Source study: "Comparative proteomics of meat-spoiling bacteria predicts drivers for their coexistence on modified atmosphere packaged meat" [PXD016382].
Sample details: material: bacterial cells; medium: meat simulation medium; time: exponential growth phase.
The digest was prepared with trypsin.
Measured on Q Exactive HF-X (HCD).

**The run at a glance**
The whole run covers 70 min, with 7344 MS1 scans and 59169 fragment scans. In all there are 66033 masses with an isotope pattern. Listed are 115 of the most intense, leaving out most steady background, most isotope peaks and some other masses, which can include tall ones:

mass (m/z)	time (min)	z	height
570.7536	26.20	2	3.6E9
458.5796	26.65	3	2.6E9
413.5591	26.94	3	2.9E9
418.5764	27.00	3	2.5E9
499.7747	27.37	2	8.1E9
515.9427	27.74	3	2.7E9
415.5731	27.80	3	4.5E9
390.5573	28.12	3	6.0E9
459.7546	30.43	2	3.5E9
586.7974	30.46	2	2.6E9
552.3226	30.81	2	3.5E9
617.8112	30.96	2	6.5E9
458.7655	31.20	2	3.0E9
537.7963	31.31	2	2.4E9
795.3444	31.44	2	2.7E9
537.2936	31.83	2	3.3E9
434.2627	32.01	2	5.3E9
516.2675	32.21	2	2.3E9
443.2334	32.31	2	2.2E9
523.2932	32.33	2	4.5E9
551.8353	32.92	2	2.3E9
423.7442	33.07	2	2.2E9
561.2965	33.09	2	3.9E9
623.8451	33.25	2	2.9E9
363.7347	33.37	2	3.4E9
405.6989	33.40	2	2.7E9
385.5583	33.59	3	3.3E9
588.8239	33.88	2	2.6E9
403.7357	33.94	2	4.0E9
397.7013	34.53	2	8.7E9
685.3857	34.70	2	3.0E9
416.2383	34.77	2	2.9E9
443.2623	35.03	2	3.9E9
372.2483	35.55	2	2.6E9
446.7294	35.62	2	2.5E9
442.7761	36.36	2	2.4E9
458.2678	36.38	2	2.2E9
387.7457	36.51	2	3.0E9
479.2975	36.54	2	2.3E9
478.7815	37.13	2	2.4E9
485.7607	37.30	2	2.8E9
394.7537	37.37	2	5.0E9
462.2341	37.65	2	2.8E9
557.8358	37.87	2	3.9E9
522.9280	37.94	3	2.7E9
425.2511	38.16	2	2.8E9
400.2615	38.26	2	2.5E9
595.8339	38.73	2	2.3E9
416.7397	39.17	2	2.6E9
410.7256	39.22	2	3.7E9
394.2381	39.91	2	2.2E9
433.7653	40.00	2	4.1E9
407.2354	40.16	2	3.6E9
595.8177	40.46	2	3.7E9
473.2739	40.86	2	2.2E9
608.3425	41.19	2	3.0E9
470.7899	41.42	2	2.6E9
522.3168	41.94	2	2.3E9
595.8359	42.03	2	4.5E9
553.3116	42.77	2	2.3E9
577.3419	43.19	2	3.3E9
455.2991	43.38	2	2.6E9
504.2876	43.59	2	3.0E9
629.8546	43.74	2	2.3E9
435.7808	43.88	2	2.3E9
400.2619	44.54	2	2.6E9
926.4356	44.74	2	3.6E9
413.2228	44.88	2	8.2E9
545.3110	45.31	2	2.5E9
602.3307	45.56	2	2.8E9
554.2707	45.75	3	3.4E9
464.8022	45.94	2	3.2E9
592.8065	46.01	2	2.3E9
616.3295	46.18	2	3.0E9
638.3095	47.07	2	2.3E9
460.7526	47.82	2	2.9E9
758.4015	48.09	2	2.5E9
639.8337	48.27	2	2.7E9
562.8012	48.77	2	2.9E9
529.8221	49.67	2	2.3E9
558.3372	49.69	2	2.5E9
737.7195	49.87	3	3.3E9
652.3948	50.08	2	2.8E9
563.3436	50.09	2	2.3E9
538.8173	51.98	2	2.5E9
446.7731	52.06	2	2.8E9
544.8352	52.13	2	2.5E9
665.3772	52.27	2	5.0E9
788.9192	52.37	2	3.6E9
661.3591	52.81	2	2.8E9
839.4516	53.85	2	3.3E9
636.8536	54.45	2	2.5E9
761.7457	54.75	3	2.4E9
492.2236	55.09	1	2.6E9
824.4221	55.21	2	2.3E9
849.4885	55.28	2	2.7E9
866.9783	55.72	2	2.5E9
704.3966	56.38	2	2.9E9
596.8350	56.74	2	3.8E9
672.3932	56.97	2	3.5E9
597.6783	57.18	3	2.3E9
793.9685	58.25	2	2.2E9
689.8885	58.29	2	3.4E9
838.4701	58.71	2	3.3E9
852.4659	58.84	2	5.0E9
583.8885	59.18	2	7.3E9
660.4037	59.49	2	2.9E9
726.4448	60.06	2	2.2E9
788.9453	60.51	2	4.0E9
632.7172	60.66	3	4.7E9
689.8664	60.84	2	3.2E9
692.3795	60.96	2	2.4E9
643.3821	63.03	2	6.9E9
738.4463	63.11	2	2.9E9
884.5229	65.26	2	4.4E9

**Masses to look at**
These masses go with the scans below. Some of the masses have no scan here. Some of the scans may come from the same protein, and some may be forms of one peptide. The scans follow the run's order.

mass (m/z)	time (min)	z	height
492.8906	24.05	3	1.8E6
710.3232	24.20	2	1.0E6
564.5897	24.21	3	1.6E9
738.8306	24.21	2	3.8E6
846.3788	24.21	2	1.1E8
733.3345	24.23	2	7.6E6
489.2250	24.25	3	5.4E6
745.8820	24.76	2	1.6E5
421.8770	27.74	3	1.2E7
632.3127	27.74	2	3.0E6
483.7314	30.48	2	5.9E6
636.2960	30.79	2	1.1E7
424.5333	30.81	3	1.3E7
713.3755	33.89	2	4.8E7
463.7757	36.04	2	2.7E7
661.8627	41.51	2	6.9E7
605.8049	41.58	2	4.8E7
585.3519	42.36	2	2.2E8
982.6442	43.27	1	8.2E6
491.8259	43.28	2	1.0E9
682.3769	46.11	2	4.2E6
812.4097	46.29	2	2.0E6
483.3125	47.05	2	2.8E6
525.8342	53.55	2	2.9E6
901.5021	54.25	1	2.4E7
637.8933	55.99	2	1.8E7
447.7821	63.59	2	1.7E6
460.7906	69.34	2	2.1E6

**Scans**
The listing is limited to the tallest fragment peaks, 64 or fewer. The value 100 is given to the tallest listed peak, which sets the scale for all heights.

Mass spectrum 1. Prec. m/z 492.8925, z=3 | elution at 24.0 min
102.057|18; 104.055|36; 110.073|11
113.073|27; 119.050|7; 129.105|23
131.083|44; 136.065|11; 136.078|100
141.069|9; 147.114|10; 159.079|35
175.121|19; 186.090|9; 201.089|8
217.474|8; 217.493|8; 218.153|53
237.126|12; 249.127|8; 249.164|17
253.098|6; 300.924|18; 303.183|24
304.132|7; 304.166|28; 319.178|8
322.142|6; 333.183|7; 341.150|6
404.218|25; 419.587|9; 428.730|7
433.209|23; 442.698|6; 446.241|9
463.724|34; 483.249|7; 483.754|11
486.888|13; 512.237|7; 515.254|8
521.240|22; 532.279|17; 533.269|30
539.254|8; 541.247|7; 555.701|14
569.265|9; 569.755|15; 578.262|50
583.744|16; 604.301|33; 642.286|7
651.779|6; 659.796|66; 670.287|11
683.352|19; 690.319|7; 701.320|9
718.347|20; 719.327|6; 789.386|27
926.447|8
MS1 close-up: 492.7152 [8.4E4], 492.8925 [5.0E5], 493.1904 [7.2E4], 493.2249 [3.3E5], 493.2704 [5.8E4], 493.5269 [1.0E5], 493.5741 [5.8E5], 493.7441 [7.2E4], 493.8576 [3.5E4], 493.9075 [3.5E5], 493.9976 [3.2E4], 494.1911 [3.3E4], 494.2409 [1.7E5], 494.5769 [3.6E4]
Fragment matches: 175.12 y1 +R, 304.17 y2 +E, 433.21 y3 +E, 532.28 y4 +V, 789.39 y6 +EQ, 926.45 y7 +H, 463.72 y7++, 521.24 y8++ +D, 578.26 y9++ +N, 659.80 y10++ +Y, 159.08 b2 +GT, 322.14 b3 +Y, 651.78 b11++, 515.25 y4-NH3, 512.24 y8-H2O++, 569.27 y9-H2O++, 569.76 y9-NH3++, 701.32 y11-H2O++, 141.07 b2-H2O, 304.13 b3-H2O, 131.08 a2, 486.89 parent-H2O+++, 253.10 int DH, 102.06 imm. E, 110.07 imm. H, 136.08 imm. Y
Peptide candidates:
- GTYNDHEQVEER, 0.99

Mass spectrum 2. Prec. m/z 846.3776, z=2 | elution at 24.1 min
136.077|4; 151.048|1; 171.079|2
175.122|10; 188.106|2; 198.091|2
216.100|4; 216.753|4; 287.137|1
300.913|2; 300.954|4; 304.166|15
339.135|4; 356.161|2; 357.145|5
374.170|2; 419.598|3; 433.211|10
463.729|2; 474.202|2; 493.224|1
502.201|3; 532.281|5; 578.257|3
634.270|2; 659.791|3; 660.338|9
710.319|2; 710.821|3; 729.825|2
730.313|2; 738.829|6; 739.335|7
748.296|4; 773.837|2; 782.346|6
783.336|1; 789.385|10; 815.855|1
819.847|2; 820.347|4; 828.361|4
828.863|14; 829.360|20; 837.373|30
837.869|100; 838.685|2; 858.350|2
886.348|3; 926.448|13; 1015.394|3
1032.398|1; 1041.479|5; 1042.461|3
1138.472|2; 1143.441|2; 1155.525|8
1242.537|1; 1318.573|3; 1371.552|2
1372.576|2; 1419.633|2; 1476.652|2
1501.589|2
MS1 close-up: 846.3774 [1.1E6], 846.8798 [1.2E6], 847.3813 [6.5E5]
Compared with scan 1, this peptide measures about 215.08 Da heavier. Recurring here: that scan's y2, y3, y4, y6, y7, y7++, y9++ and y10++. Shifted by that mass: that scan's b2 to 374.17 (b4 here).
Fragment matches: 175.12 y1 +R, 304.17 y2 +E, 433.21 y3 +E, 532.28 y4 +V, 660.34 y5 +Q, 789.39 y6 +E, 926.45 y7 +H, 463.73 y7++, 1041.48 y8 +D, 1155.53 y9 +N, 578.26 y9++, 1318.57 y10 +Y, 659.79 y10++, 1419.63 y11 +T, 710.32 y11++, 1476.65 y12 +G, 738.83 y12++, 782.35 y13++ +S, 216.10 b2 +QS, 374.17 b4 +GT, 1032.40 b9, 287.14 y2-NH3, 1138.47 y9-NH3, 729.83 y12-H2O++, 730.31 y12-NH3++, 773.84 y13-NH3++, 198.09 b2-H2O, 356.16 b4-H2O, 357.15 b4-NH3, 748.30 b7-H2O, 886.35 b8-NH3, 1015.39 b9-NH3, 1143.44 b10-NH3, 1242.54 b11-NH3, 1371.55 b12-NH3, 188.11 a2, 837.37 parent-H2O++, 837.87 parent-NH3++, 136.08 imm. Y, 710.82 y11++ isotope, 739.34 y12++ isotope
Peptide candidates:
- QSGTYNDHEQVEER, 0.99

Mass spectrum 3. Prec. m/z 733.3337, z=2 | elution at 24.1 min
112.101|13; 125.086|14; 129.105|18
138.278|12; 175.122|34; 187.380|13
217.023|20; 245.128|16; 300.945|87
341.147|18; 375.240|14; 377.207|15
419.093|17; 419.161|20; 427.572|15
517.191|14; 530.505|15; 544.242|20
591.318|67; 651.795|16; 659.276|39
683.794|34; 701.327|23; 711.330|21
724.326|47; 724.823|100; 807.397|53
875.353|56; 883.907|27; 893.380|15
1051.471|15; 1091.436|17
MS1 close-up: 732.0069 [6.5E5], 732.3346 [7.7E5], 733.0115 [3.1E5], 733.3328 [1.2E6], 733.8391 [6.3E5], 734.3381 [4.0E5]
Fragment matches: 175.12 y1 +R, 375.24 y3 +IS, 591.32 y5 +SE, 807.40 y7 +TD, 1051.47 y9 +ED, 544.24 b4, 659.28 b5 +D, 875.35 b7 +TD, 1091.44 b9 +SE, 245.13 y2-NH3, 724.33 parent-H2O++, 724.82 parent-NH3++
Peptide candidates:
- REEEDTDSEISR, 0.99

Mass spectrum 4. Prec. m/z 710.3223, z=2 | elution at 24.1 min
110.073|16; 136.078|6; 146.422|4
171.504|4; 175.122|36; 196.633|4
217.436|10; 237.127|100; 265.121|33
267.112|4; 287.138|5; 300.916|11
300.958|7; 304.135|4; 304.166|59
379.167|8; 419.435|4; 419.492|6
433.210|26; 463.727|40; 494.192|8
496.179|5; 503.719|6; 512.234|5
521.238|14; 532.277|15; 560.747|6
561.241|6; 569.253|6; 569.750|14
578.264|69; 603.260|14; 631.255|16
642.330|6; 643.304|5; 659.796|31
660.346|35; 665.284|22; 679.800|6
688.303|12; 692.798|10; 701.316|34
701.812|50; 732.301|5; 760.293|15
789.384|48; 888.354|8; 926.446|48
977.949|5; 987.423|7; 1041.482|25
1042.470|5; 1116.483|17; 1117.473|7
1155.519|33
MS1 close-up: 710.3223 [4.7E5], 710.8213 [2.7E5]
Against scan 1, the neutral mass is about 57.03 Da lighter. Shared peaks include that scan's y3, y4, y6, y7, y7++, y8++, y9++ and y10++. Moved by the same mass: scan 1's b3 to 265.12 (b2 here).
Fragment matches: 175.12 y1 +R, 304.17 y2 +E, 433.21 y3 +E, 532.28 y4 +V, 660.35 y5 +Q, 789.38 y6 +E, 926.45 y7 +H, 463.73 y7++, 1041.48 y8 +D, 521.24 y8++, 1155.52 y9 +N, 578.26 y9++, 659.80 y10++ +Y, 265.12 b2 +TY, 379.17 b3 +N, 494.19 b4 +D, 631.26 b5 +H, 760.29 b6 +E, 888.35 b7 +Q, 987.42 b8 +V, 1116.48 b9 +E, 287.14 y2-NH3, 642.33 y5-H2O, 643.30 y5-NH3, 512.23 y8-H2O++, 569.25 y9-H2O++, 569.75 y9-NH3++, 237.13 a2, 603.26 a5, 732.30 a6, 701.32 parent-H2O++, 701.81 parent-NH3++, 267.11 int HE, 110.07 imm. H, 136.08 imm. Y
Peptide candidates:
- TYNDHEQVEER, 0.99

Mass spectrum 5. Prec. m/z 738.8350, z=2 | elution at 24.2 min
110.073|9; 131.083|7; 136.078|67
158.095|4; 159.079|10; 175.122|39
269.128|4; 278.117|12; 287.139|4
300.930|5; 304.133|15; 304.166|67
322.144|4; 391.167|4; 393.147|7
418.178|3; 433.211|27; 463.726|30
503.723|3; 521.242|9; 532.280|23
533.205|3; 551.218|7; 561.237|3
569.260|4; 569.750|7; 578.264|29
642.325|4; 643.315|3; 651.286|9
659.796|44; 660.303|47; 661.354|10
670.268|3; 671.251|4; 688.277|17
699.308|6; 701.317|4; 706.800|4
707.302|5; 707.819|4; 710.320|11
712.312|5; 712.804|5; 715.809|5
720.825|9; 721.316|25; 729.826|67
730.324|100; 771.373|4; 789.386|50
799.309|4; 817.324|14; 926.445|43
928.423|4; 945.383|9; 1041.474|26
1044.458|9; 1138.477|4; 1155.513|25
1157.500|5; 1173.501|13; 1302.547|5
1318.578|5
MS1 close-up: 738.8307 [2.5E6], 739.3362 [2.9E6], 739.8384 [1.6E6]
Same neutral mass as scan 1, at another charge and at about the same time. Shared peaks include scan 1's y3, y4, y6, y7, y7++, y8++, y9++ and y10++.
Fragment matches: 175.12 y1 +R, 304.17 y2 +E, 433.21 y3 +E, 532.28 y4 +V, 789.39 y6 +EQ, 926.45 y7 +H, 463.73 y7++, 1041.47 y8 +D, 521.24 y8++, 1155.51 y9 +N, 578.26 y9++, 1318.58 y10 +Y, 659.80 y10++, 710.32 y11++ +T, 159.08 b2 +GT, 322.14 b3 +Y, 551.22 b5 +ND, 688.28 b6 +H, 817.32 b7 +E, 945.38 b8 +Q, 1044.46 b9 +V, 1173.50 b10 +E, 1302.55 b11 +E, 158.10 y1-NH3, 287.14 y2-NH3, 642.33 y5-H2O, 643.32 y5-NH3, 771.37 y6-H2O, 569.26 y9-H2O++, 569.75 y9-NH3++, 651.29 y10-NH3++, 701.32 y11-H2O++, 304.13 b3-H2O, 418.18 b4-H2O, 533.21 b5-H2O, 670.27 b6-H2O, 671.25 b6-NH3, 799.31 b7-H2O, 131.08 a2, 729.83 parent-H2O++, 730.32 parent-NH3++, 278.12 int YN, 393.15 int YND, 110.07 imm. H, 136.08 imm. Y, 660.30 y10++ isotope
Peptide candidates:
- GTYNDHEQVEER, 0.99

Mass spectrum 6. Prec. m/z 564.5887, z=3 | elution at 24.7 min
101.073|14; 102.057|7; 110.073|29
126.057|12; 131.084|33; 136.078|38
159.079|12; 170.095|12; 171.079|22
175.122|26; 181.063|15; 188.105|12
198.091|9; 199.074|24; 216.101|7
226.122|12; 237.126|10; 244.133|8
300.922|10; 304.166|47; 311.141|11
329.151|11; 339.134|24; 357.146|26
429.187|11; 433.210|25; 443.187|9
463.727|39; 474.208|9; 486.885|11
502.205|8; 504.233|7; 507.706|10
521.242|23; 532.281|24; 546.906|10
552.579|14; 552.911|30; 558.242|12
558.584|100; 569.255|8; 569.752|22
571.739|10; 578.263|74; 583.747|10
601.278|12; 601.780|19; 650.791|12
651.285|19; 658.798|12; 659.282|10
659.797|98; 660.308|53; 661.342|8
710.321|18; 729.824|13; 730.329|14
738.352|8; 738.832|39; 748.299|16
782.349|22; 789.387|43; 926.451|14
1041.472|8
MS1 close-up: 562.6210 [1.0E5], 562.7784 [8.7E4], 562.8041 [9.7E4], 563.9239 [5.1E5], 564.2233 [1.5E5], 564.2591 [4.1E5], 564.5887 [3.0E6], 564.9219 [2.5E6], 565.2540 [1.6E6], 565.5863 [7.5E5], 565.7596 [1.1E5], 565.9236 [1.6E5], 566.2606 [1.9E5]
The same neutral mass as scan 2, at another charge. Recurring here: that scan's y7, y7++, y8, y9++, y10++, y11++, y12++ and y13++.
Fragment matches: 175.12 y1 +R, 304.17 y2 +E, 433.21 y3 +E, 532.28 y4 +V, 789.39 y6 +EQ, 926.45 y7 +H, 463.73 y7++, 1041.47 y8 +D, 521.24 y8++, 578.26 y9++ +N, 659.80 y10++ +Y, 710.32 y11++ +T, 738.83 y12++ +G, 782.35 y13++ +S, 216.10 b2 +QS, 651.29 b6, 569.26 y9-H2O++, 569.75 y9-NH3++, 650.79 y10-H2O++, 729.82 y12-H2O++, 198.09 b2-H2O, 199.07 b2-NH3, 357.15 b4-NH3, 748.30 b7-H2O, 443.19 b8-H2O++, 507.71 b9-H2O++, 571.74 b10-H2O++, 101.07 a1, 188.11 a2, 558.58 parent-H2O+++, 131.08 int GT-CO, 159.08 int GT, 102.06 imm. E, 110.07 imm. H, 136.08 imm. Y, 730.33 y12-H2O++ isotope
Peptide candidates:
- QSGTYNDHEQVEER, 0.99

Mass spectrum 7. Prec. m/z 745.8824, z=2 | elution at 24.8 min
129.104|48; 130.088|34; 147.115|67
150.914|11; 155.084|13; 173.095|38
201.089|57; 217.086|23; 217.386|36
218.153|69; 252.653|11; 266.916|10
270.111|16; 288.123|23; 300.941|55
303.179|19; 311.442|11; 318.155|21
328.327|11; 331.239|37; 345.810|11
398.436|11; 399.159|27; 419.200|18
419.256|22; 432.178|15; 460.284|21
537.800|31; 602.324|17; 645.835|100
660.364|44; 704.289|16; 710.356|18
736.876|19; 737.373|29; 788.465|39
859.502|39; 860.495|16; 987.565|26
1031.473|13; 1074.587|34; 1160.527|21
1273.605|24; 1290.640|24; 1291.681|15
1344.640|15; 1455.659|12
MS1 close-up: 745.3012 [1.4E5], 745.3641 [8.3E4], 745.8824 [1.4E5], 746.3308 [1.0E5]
Fragment matches: 147.12 y1 +K, 218.15 y2 +A, 331.24 y3 +L, 460.28 y4 +E, 660.36 y6 +AE, 788.47 y7 +K, 859.50 y8 +A, 987.57 y9 +Q, 1074.59 y10 +S, 537.80 y10++, 602.32 y11++ +E, 645.84 y12++ +S, 710.36 y13++ +E, 201.09 b2 +AE, 288.12 b3 +S, 1031.47 b10, 1160.53 b11 +E, 1273.61 b12 +L, 1344.64 b13 +A, 129.10 y1-H2O, 130.09 y1-NH3, 270.11 b3-H2O, 399.16 b4-H2O, 173.10 a2, 736.88 parent-H2O++, 737.37 parent-NH3++, 217.09 int ES, 432.18 int SESQ
Peptide candidates:
- AESESQAKAEELAK, 0.99

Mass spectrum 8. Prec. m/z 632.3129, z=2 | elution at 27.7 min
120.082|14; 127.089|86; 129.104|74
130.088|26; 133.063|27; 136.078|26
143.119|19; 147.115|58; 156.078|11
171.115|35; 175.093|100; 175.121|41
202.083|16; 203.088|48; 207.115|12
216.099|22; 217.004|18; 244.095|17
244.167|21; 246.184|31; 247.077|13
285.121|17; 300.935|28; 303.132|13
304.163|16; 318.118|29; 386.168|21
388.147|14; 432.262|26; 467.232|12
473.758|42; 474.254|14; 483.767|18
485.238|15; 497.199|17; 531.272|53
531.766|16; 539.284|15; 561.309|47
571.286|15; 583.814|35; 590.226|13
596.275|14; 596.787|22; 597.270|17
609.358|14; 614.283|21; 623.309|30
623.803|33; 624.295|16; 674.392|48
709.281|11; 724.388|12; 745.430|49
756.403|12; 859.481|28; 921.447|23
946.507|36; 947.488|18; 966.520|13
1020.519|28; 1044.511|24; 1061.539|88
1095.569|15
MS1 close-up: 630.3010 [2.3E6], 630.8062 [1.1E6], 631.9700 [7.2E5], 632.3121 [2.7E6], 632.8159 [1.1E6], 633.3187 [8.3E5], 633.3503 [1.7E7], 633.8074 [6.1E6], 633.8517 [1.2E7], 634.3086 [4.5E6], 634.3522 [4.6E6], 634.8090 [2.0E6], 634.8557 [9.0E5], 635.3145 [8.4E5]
Fragment matches: 175.12 y1 +R, 304.16 y2 +E, 432.26 y3 +K, 561.31 y4 +E, 674.39 y5 +I, 745.43 y6 +A, 859.48 y7 +N, 946.51 y8 +S, 473.76 y8++, 1061.54 y9 +D, 531.27 y9++, 596.79 y10++ +M, 203.09 b2 +AM, 318.12 b3 +D, 590.23 b6 +SNA, 1044.51 y9-NH3, 175.09 a2, 623.31 parent-H2O++, 623.80 parent-NH3++, 202.08 int SN, 247.08 int MD
Peptide candidates:
- AMDSNAIEKER, 0.99

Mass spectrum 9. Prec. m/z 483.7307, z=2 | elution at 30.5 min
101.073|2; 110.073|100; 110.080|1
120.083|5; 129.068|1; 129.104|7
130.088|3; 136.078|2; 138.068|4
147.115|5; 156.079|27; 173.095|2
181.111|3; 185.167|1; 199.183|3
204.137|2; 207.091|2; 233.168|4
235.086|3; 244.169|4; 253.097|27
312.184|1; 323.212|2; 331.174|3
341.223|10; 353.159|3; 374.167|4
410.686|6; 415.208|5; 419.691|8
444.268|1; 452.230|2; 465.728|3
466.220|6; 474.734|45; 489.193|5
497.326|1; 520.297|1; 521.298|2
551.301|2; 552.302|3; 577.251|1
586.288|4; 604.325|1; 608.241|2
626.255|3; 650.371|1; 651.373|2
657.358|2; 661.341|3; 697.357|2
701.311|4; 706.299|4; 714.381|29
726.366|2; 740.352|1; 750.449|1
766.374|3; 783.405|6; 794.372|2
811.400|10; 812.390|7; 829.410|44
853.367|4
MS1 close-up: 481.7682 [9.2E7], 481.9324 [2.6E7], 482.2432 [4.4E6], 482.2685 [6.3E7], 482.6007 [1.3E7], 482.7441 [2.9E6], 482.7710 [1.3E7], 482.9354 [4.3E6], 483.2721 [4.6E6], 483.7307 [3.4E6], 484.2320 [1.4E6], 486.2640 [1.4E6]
Fragment matches: 147.12 y1 +K, 204.14 y2 +G, 577.25 y5 +DEE, 706.30 y6 +E, 853.37 y7 +F, 129.10 y1-H2O, 130.09 y1-NH3, 233.17 a2, 120.08 imm. F
Peptide candidates:
- IFEDEEGK, 0.90

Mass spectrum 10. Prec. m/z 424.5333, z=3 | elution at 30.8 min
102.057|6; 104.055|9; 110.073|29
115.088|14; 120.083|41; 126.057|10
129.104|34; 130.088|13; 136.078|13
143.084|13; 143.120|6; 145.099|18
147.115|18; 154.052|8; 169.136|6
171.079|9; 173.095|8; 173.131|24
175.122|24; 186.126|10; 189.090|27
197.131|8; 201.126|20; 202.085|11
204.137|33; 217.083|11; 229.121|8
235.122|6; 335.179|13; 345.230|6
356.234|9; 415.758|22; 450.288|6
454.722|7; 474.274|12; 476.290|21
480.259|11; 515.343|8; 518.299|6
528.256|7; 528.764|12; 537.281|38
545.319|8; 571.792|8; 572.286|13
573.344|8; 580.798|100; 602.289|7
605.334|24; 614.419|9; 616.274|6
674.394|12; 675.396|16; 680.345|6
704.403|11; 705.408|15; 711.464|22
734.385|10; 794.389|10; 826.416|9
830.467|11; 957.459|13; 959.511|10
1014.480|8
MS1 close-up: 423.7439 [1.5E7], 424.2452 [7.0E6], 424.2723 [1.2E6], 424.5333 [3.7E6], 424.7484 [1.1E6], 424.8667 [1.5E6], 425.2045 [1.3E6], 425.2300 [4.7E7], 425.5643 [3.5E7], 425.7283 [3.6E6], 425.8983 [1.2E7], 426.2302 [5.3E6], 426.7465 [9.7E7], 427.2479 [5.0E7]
Fragment matches: 175.12 y1 +R, 450.29 y3 +FK, 680.35 y5 +DD, 794.39 y6 +N, 454.72 y7++ +N, 528.26 y8++ +F, 217.08 b2 +SE, 189.09 a2, 102.06 imm. E, 120.08 imm. F
Peptide candidates:
- SEFNNDDFKR, 0.90

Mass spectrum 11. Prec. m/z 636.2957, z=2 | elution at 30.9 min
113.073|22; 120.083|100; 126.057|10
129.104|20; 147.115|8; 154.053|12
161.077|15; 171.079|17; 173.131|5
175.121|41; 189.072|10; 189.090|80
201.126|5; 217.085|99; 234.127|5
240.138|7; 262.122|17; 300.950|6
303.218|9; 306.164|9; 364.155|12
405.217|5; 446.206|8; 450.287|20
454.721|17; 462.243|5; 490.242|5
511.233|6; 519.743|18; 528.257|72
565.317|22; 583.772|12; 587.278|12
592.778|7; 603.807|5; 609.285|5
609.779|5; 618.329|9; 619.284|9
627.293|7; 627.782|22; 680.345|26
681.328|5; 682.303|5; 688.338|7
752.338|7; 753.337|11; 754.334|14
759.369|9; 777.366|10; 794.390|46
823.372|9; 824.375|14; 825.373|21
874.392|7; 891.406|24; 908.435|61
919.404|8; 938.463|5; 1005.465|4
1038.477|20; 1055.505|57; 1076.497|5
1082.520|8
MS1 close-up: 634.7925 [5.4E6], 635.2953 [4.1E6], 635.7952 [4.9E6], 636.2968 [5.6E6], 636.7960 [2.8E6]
Same neutral mass as scan 10, at another charge and at about the same time. The peaks in common include scan 10's b2, y1, y3, y5, y6, y7++ and y8++.
Fragment matches: 175.12 y1 +R, 303.22 y2 +K, 450.29 y3 +F, 565.32 y4 +D, 680.35 y5 +D, 794.39 y6 +N, 908.44 y7 +N, 454.72 y7++, 1055.51 y8 +F, 528.26 y8++, 592.78 y9++ +E, 217.09 b2 +SE, 364.16 b3 +F, 777.37 y6-NH3, 891.41 y7-NH3, 446.21 y7-NH3++, 1038.48 y8-NH3, 519.74 y8-NH3++, 583.77 y9-H2O++, 189.09 a2, 627.29 parent-H2O++, 627.78 parent-NH3++, 234.13 int FN-CO, 262.12 int FN, 120.08 imm. F
Peptide candidates:
- SEFNNDDFKR, 0.99

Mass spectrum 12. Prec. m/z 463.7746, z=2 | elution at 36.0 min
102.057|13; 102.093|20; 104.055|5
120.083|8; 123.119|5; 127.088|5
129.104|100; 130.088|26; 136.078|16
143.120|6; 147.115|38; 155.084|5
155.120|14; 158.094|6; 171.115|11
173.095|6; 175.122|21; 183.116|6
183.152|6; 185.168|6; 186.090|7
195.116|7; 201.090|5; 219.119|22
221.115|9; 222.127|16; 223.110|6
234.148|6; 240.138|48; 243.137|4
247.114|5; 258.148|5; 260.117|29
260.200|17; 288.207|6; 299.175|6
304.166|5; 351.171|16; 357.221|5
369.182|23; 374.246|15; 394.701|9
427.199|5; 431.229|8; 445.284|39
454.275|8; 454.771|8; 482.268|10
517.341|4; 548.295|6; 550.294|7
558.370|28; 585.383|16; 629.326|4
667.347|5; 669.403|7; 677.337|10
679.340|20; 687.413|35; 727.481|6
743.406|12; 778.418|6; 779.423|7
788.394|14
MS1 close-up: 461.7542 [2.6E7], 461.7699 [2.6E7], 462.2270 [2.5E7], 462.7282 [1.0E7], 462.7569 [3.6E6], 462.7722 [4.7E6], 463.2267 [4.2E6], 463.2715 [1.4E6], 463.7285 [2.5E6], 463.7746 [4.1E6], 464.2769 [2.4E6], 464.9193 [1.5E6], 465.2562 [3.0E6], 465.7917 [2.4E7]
Fragment matches: 147.12 y1 +K, 260.20 y2 +L, 374.25 y3 +N, 445.28 y4 +A, 558.37 y5 +L, 687.41 y6 +E, 240.14 b2 +[Gln->pyro-Glu]-QK, 369.18 b3 +E, 482.27 b4 +L, 667.35 b6 +AN, 129.10 y1-H2O, 130.09 y1-NH3, 357.22 y3-NH3, 669.40 y6-H2O, 222.13 b2-H2O, 223.11 b2-NH3, 351.17 b3-H2O, 454.28 a4, 454.77 parent-H2O++, 299.18 int LAN, 102.06 imm. E
Peptide candidates:
- [Gln->pyro-Glu]-QKELANLK, 0.99

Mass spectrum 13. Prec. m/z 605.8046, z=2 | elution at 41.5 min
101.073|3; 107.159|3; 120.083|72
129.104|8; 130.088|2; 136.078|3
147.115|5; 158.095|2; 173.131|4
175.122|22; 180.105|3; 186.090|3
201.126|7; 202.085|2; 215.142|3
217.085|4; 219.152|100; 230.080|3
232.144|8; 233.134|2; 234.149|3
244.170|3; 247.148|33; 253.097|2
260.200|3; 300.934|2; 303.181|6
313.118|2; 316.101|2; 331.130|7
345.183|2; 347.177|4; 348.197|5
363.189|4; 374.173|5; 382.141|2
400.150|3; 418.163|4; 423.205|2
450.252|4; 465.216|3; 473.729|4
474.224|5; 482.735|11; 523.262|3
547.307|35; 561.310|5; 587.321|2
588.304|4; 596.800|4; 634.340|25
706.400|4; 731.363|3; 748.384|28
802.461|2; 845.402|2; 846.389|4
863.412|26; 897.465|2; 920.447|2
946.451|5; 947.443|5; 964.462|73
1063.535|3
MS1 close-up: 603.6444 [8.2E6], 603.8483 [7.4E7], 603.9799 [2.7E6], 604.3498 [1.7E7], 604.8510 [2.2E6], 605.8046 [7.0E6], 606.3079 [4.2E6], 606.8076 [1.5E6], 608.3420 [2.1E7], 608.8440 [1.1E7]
Fragment matches: 175.12 y1 +R, 232.14 y2 +G, 303.18 y3 +A, 450.25 y4 +F, 547.31 y5 +P, 634.34 y6 +S, 748.38 y7 +N, 863.41 y8 +N[Deamidated], 964.46 y9 +T, 482.74 y9++, 1063.54 y10 +V, 247.15 b2 +FV, 348.20 b3 +T, 158.10 y1-NH3, 731.36 y7-NH3, 845.40 y8-H2O, 846.39 y8-NH3, 423.21 y8-H2O++, 946.45 y9-H2O, 947.44 y9-NH3, 473.73 y9-H2O++, 474.22 y9-NH3++, 523.26 y10-H2O++, 219.15 a2, 596.80 parent-H2O++, 173.13 int VT-CO, 201.13 int VT, 202.09 int NS, 217.09 int TN[Deamidated], 230.08 int N[Deamidated]N, 313.12 int TN[Deamidated]N-H2O, 331.13 int TN[Deamidated]N, 418.16 int TN[Deamidated]NS, 120.08 imm. F
Peptide candidates:
- FVTN[Deamidated]NSPFAGR, 0.99

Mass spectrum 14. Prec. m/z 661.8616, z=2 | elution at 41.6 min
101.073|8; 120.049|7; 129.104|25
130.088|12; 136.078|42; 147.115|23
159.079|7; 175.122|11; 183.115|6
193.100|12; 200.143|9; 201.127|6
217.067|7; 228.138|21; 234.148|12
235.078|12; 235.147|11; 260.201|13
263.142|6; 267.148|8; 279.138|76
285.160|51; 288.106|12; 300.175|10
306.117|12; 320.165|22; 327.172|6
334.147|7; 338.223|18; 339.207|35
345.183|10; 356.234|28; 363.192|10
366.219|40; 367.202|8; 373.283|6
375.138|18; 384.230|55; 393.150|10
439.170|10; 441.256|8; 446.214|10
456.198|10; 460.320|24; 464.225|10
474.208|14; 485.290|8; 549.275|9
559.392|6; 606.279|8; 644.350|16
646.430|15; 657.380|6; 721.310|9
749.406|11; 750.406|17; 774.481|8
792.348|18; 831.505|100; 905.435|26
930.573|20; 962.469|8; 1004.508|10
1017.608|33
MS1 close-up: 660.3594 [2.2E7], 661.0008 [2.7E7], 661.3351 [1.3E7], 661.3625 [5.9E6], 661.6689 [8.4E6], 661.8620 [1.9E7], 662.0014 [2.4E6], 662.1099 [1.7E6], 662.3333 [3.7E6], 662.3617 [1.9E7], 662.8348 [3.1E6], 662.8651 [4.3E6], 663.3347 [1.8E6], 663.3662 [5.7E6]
Fragment matches: 147.12 y1 +K, 260.20 y2 +I, 373.28 y3 +L, 460.32 y4 +S, 559.39 y5 +V, 774.48 y7 +QS, 831.51 y8 +G, 930.57 y9 +V, 1017.61 y10 +S, 159.08 b2 +GT, 306.12 b3 +M[Oxidation], 393.15 b4 +S, 129.10 y1-H2O, 130.09 y1-NH3, 288.11 b3-H2O, 375.14 b4-H2O, 474.21 b5-H2O, 285.16 int VGQ, 334.15 int M[Oxidation]SV, 101.07 imm. Q
Peptide candidates:
- GTM[Oxidation]SVGQSVSLIK, 0.99
Probably co-isolated: GVYVLADSGEGEK, charge 2, m/z 662.34; its peaks: 320.17 b3, 606.28 y6, 721.31 y7, 792.35 y8, 905.44 y9, 1004.51 y10

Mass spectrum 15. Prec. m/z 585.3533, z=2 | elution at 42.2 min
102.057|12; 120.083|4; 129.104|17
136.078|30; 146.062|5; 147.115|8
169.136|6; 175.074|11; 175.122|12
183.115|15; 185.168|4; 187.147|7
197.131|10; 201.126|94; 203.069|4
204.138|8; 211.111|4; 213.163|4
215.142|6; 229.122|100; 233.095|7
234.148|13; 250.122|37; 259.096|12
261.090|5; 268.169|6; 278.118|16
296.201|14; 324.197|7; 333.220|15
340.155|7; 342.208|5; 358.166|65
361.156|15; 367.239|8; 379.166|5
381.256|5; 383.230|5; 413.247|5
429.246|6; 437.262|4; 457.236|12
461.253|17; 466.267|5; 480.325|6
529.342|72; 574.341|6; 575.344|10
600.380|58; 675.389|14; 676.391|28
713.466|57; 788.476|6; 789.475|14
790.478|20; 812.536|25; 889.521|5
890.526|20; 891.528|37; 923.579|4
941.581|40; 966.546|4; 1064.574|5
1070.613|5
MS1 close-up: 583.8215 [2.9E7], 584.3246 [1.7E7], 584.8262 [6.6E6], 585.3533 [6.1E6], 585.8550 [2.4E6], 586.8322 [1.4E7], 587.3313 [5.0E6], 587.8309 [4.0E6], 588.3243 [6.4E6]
Fragment matches: 147.12 y1 +K, 234.15 y2 +S, 333.22 y3 +V, 529.34 y5 +PV, 600.38 y6 +A, 713.47 y7 +I, 812.54 y8 +V, 941.58 y9 +E, 229.12 b2 +VE, 358.17 b3 +E, 457.24 b4 +V, 129.10 y1-H2O, 211.11 b2-H2O, 340.16 b3-H2O, 201.13 a2, 169.14 int PV-CO, 185.17 int VI-CO, 197.13 int PV, 213.16 int VI, 259.10 int EE, 268.17 int APV, 296.20 int PVV, 324.20 int EVI-H2O, 342.21 int EVI, 367.24 int APVV, 381.26 int VIAP, 413.25 int EVIA, 102.06 imm. E
Peptide candidates:
- VEEVIAPVVSK, 0.99
Probably co-isolated: NYTITLGASAR, charge 2, m/z 583.82; its peaks: 175.12 y1, 278.12 b2, 379.17 b3, 461.25 y5, 574.34 y6, 675.39 y7, 788.48 y8, 889.52 y9

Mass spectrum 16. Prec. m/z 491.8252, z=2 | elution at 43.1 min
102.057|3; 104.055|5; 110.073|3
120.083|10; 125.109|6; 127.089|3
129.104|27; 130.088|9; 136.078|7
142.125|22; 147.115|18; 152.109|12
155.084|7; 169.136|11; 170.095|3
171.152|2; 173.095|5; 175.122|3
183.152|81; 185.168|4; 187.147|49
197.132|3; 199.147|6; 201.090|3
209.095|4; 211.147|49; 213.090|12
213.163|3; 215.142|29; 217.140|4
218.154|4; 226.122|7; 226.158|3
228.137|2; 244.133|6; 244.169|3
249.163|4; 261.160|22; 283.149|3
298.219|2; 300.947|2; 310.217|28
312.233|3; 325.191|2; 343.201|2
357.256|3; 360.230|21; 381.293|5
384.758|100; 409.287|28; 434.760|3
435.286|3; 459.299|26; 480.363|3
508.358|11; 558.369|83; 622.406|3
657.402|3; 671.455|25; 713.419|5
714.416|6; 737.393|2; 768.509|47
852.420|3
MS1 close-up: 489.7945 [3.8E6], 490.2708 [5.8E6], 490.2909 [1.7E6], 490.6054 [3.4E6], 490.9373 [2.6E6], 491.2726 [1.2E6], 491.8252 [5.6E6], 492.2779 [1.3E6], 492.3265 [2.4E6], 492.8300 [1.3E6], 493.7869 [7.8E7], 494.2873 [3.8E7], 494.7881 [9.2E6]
Fragment matches: 147.12 y1 +K, 261.16 y2 +N, 360.23 y3 +V, 459.30 y4 +V, 558.37 y5 +V, 671.46 y6 +I, 768.51 y7 +P, 384.76 y7++, 435.29 y8++ +T, 215.14 b2 +LT, 129.10 y1-H2O, 130.09 y1-NH3, 244.13 y2-NH3, 343.20 y3-NH3, 197.13 b2-H2O, 187.15 a2, 171.15 int VV-CO, 183.15 int PI-CO, 185.17 int IV-CO, 199.15 int VV, 211.15 int PI, 213.16 int IV, 298.22 int VVV, 310.22 int PIV, 312.23 int IVV, 409.29 int PIVV, 508.36 int PIVVV, 622.41 int PIVVVN
Peptide candidates:
- LTPIVVVNK, 0.99

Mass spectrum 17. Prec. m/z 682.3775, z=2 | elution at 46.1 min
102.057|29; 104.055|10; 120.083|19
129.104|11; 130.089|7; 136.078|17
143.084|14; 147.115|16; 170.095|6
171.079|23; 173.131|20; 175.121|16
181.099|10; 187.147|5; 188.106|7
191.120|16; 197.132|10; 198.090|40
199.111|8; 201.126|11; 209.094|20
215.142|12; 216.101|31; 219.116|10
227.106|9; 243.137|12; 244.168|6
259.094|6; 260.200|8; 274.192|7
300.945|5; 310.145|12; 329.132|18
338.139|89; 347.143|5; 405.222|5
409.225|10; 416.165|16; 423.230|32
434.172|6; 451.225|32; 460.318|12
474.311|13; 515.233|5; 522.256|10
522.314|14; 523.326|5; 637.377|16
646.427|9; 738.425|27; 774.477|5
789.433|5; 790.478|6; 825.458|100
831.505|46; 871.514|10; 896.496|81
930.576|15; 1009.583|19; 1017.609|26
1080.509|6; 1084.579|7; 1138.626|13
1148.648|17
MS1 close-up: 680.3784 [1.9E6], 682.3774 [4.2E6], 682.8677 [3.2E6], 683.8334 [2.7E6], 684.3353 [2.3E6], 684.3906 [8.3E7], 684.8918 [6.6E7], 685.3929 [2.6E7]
Relative to scan 14, this peptide measures about 41.03 Da heavier. Recurring here: that scan's y1, y2, y4, y7, y8, y9 and y10. Moved by the same mass: scan 14's b3 to 347.14, b4 to 434.17.
Fragment matches: 147.12 y1 +K, 260.20 y2 +I, 460.32 y4 +SL, 646.43 y6 +SV, 774.48 y7 +Q, 831.51 y8 +G, 930.58 y9 +V, 1017.61 y10 +S, 1148.65 y11 +M, 216.10 b2 +[Carbamidomethyl]-GT, 347.14 b3 +M, 434.17 b4 +S, 129.10 y1-H2O, 130.09 y1-NH3, 198.09 b2-H2O, 329.13 b3-H2O, 416.17 b4-H2O, 515.23 b5-H2O, 188.11 a2, 104.06 imm. M
Peptide candidates:
- [Carbamidomethyl]-GTMSVGQSVSLIK, 0.70

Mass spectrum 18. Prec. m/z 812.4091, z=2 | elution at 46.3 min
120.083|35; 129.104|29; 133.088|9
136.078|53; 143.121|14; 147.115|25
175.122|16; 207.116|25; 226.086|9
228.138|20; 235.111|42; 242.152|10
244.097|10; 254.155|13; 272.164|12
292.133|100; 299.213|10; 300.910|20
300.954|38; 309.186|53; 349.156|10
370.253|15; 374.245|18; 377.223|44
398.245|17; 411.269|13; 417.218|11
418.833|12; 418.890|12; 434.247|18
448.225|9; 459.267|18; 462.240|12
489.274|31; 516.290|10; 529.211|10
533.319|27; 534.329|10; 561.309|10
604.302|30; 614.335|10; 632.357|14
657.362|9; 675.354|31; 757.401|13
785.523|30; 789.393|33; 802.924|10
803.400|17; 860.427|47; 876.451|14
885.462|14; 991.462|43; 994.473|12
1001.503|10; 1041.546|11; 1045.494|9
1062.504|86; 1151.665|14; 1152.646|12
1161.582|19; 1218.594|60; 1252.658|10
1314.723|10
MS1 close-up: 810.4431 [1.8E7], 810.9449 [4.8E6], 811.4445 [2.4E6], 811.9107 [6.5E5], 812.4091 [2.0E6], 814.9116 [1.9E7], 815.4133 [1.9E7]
Fragment matches: none made
Peptide candidates: no confident match

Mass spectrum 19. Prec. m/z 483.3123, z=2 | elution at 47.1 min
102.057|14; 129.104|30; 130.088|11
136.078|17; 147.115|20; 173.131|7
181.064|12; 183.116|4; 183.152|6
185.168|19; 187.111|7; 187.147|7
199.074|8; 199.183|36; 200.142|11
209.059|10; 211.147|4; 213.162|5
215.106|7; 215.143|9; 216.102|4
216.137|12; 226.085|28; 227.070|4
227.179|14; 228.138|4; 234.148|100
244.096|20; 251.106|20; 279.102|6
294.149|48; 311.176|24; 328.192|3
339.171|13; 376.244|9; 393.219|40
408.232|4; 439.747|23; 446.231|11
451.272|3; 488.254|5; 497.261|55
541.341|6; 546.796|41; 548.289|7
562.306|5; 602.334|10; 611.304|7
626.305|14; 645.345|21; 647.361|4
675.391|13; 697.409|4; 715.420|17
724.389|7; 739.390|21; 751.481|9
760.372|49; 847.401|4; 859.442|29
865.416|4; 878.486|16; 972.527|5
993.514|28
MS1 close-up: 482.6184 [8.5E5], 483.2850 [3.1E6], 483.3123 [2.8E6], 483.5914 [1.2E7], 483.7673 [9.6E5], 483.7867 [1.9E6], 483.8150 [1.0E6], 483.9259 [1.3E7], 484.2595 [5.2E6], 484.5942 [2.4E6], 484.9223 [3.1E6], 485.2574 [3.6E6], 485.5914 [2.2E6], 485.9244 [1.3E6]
Fragment matches: none made
Peptide candidates: no confident match

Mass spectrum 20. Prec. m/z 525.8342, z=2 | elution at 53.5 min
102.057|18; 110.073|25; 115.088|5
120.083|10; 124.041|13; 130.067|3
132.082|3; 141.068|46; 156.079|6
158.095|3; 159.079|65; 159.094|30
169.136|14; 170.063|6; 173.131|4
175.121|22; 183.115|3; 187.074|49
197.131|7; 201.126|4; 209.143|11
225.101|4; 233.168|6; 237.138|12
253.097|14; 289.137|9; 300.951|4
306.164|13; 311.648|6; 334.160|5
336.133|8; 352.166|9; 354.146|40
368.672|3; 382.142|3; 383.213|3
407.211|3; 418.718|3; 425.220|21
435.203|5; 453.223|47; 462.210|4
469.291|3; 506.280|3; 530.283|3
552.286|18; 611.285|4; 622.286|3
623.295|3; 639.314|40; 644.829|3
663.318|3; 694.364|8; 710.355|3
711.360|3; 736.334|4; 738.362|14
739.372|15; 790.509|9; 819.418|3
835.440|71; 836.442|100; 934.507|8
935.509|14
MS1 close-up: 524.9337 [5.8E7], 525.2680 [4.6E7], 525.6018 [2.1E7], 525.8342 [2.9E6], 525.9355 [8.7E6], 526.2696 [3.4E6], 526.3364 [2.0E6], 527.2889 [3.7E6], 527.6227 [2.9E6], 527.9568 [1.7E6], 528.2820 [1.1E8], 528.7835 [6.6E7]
Fragment matches: 175.12 y1 +R, 790.51 y7, 469.29 y8++ +F, 158.10 y1-NH3, 233.17 a2, 120.08 imm. F
Peptide candidates:
- LFGFLGLKR, 0.90

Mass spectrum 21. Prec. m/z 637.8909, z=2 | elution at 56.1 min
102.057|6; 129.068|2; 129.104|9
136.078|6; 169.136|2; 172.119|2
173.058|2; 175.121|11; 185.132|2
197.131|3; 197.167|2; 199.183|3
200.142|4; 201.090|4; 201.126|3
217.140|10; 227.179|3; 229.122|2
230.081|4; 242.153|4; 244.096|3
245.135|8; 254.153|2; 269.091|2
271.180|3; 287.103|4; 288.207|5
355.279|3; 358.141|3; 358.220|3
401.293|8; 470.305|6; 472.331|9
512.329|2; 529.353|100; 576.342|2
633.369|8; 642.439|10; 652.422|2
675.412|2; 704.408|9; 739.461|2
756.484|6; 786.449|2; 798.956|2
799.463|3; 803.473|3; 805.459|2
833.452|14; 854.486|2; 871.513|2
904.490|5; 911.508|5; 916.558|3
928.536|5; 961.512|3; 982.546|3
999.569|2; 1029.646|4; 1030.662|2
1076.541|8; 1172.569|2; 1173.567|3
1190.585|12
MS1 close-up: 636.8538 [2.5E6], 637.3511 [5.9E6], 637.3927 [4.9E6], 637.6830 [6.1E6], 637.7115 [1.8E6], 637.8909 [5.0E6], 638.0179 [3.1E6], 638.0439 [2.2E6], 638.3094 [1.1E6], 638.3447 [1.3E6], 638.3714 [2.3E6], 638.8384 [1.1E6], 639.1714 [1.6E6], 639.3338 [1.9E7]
Fragment matches: none made
Peptide candidates: unknown

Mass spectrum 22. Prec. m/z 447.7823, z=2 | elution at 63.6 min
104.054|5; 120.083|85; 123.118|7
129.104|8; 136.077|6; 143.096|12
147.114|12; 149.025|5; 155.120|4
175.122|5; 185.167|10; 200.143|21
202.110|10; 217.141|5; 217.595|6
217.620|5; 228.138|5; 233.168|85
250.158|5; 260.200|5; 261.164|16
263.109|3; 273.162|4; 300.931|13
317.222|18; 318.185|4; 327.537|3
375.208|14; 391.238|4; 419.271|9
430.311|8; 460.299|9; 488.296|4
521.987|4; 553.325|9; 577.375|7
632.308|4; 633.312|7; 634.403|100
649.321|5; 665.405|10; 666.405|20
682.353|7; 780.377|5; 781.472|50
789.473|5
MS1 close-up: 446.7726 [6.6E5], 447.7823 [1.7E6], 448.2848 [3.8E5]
Fragment matches: 147.11 y1 +K, 260.20 y2 +L, 317.22 y3 +G, 430.31 y4 +L, 577.38 y5 +F, 634.40 y6 +G, 781.47 y7 +F, 391.24 y7++, 261.16 b2 +LF, 318.19 b3 +G, 129.10 y1-H2O, 233.17 a2, 375.21 int GFLG, 120.08 imm. F
Peptide candidates:
- LFGFLGLK, 0.99

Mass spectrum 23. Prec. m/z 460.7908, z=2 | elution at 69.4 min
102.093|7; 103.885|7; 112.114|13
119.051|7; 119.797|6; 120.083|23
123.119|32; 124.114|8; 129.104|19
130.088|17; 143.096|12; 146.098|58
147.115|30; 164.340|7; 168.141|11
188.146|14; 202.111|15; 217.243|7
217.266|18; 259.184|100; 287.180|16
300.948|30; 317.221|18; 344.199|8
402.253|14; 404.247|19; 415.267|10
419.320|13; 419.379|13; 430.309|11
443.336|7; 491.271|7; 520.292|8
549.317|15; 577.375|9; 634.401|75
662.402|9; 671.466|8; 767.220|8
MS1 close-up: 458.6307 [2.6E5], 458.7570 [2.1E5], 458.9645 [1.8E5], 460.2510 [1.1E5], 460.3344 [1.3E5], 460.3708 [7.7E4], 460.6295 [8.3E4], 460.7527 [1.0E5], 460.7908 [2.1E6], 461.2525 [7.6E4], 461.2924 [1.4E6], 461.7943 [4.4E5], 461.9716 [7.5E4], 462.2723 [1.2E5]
Against scan 22, the neutral mass is about 26.02 Da heavier. Shared peaks include that scan's y1, y3, y4, y5 and y6. Moved by the same mass: scan 22's b2 to 287.18, b3 to 344.20.
Fragment matches: 147.12 y1 +K, 317.22 y3 +GL, 430.31 y4 +L, 577.38 y5 +F, 634.40 y6 +G, 287.18 b2 +[Delta:H(2)C(2)]-LF, 344.20 b3 +G, 491.27 b4 +F, 129.10 y1-H2O, 130.09 y1-NH3, 112.11 a1, 259.18 a2, 120.08 imm. F
Peptide candidates:
- [Delta:H(2)C(2)]-LFGFLGLK, 0.80

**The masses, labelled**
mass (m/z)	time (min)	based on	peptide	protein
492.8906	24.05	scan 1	GTYNDHEQVEER	typA
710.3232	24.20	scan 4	TYNDHEQVEER	typA
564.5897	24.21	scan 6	QSGTYNDHEQVEER	typA
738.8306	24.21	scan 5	GTYNDHEQVEER	typA
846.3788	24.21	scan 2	QSGTYNDHEQVEER	typA
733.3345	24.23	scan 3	REEEDTDSEISR	Peptidoglycan-binding protein LysM (A0A1D2LUV8)
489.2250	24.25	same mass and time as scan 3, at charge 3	REEEDTDSEISR	Peptidoglycan-binding protein LysM (A0A1D2LUV8)
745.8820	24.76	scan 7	AESESQAKAEELAK	Peptidoglycan-binding protein LysM (A0A1D2LUV8)
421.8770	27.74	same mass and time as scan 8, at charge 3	AMDSNAIEKER	typA
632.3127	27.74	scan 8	AMDSNAIEKER	typA
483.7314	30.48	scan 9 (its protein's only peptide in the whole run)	IFEDEEGK	dtd (rests on one peptide)
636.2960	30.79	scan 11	SEFNNDDFKR	Peptidoglycan-binding protein LysM (A0A1D2LUV8)
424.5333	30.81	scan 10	SEFNNDDFKR	Peptidoglycan-binding protein LysM (A0A1D2LUV8)
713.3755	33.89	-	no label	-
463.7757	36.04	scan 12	[Gln->pyro-Glu]-QKELANLK	Uncharacterized protein (A0A1D2LM33)
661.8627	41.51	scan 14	GTM[Oxidation]SVGQSVSLIK	typA
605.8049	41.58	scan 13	FVTN[Deamidated]NSPFAGR	typA
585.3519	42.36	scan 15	VEEVIAPVVSK	Uncharacterized protein (A0A1D2LM33)
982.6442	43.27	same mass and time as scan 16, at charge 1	LTPIVVVNK	typA
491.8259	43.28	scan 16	LTPIVVVNK	typA
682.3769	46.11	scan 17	[Carbamidomethyl]-GTMSVGQSVSLIK (uncertain)	typA, if the peptide is right
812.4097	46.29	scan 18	no label	-
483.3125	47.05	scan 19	no label	-
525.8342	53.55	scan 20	LFGFLGLKR	typA
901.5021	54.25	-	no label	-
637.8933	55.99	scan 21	no label	-
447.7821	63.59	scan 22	LFGFLGLK	typA
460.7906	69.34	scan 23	[Delta:H(2)C(2)]-LFGFLGLK (uncertain)	typA, if the peptide is right

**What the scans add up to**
- Scans 1, 2, 4, 5, 6, 8, 13, 14, 16, 20 and 22: 9 peptides of Large ribosomal subunit assembly factor BipA (typA, A0A1D2L7H3). These scans cover residues 30-54, 123-131, 233-245, 258-266 and 315-325 of its 609 residues. Scans 17 and 23 may belong here too.
- Scans 3, 7, 10 and 11: 3 peptides of Peptidoglycan-binding protein LysM (BTBSAS_110091, A0A1D2LUV8). These scans cover residues 2-22 and 140-153 of its 234 residues.
- Scans 12 and 15: 2 peptides of Uncharacterized protein (BTBSAS_40023, A0A1D2LM33). These scans cover residues 13-20 and 38-48 of its 222 residues.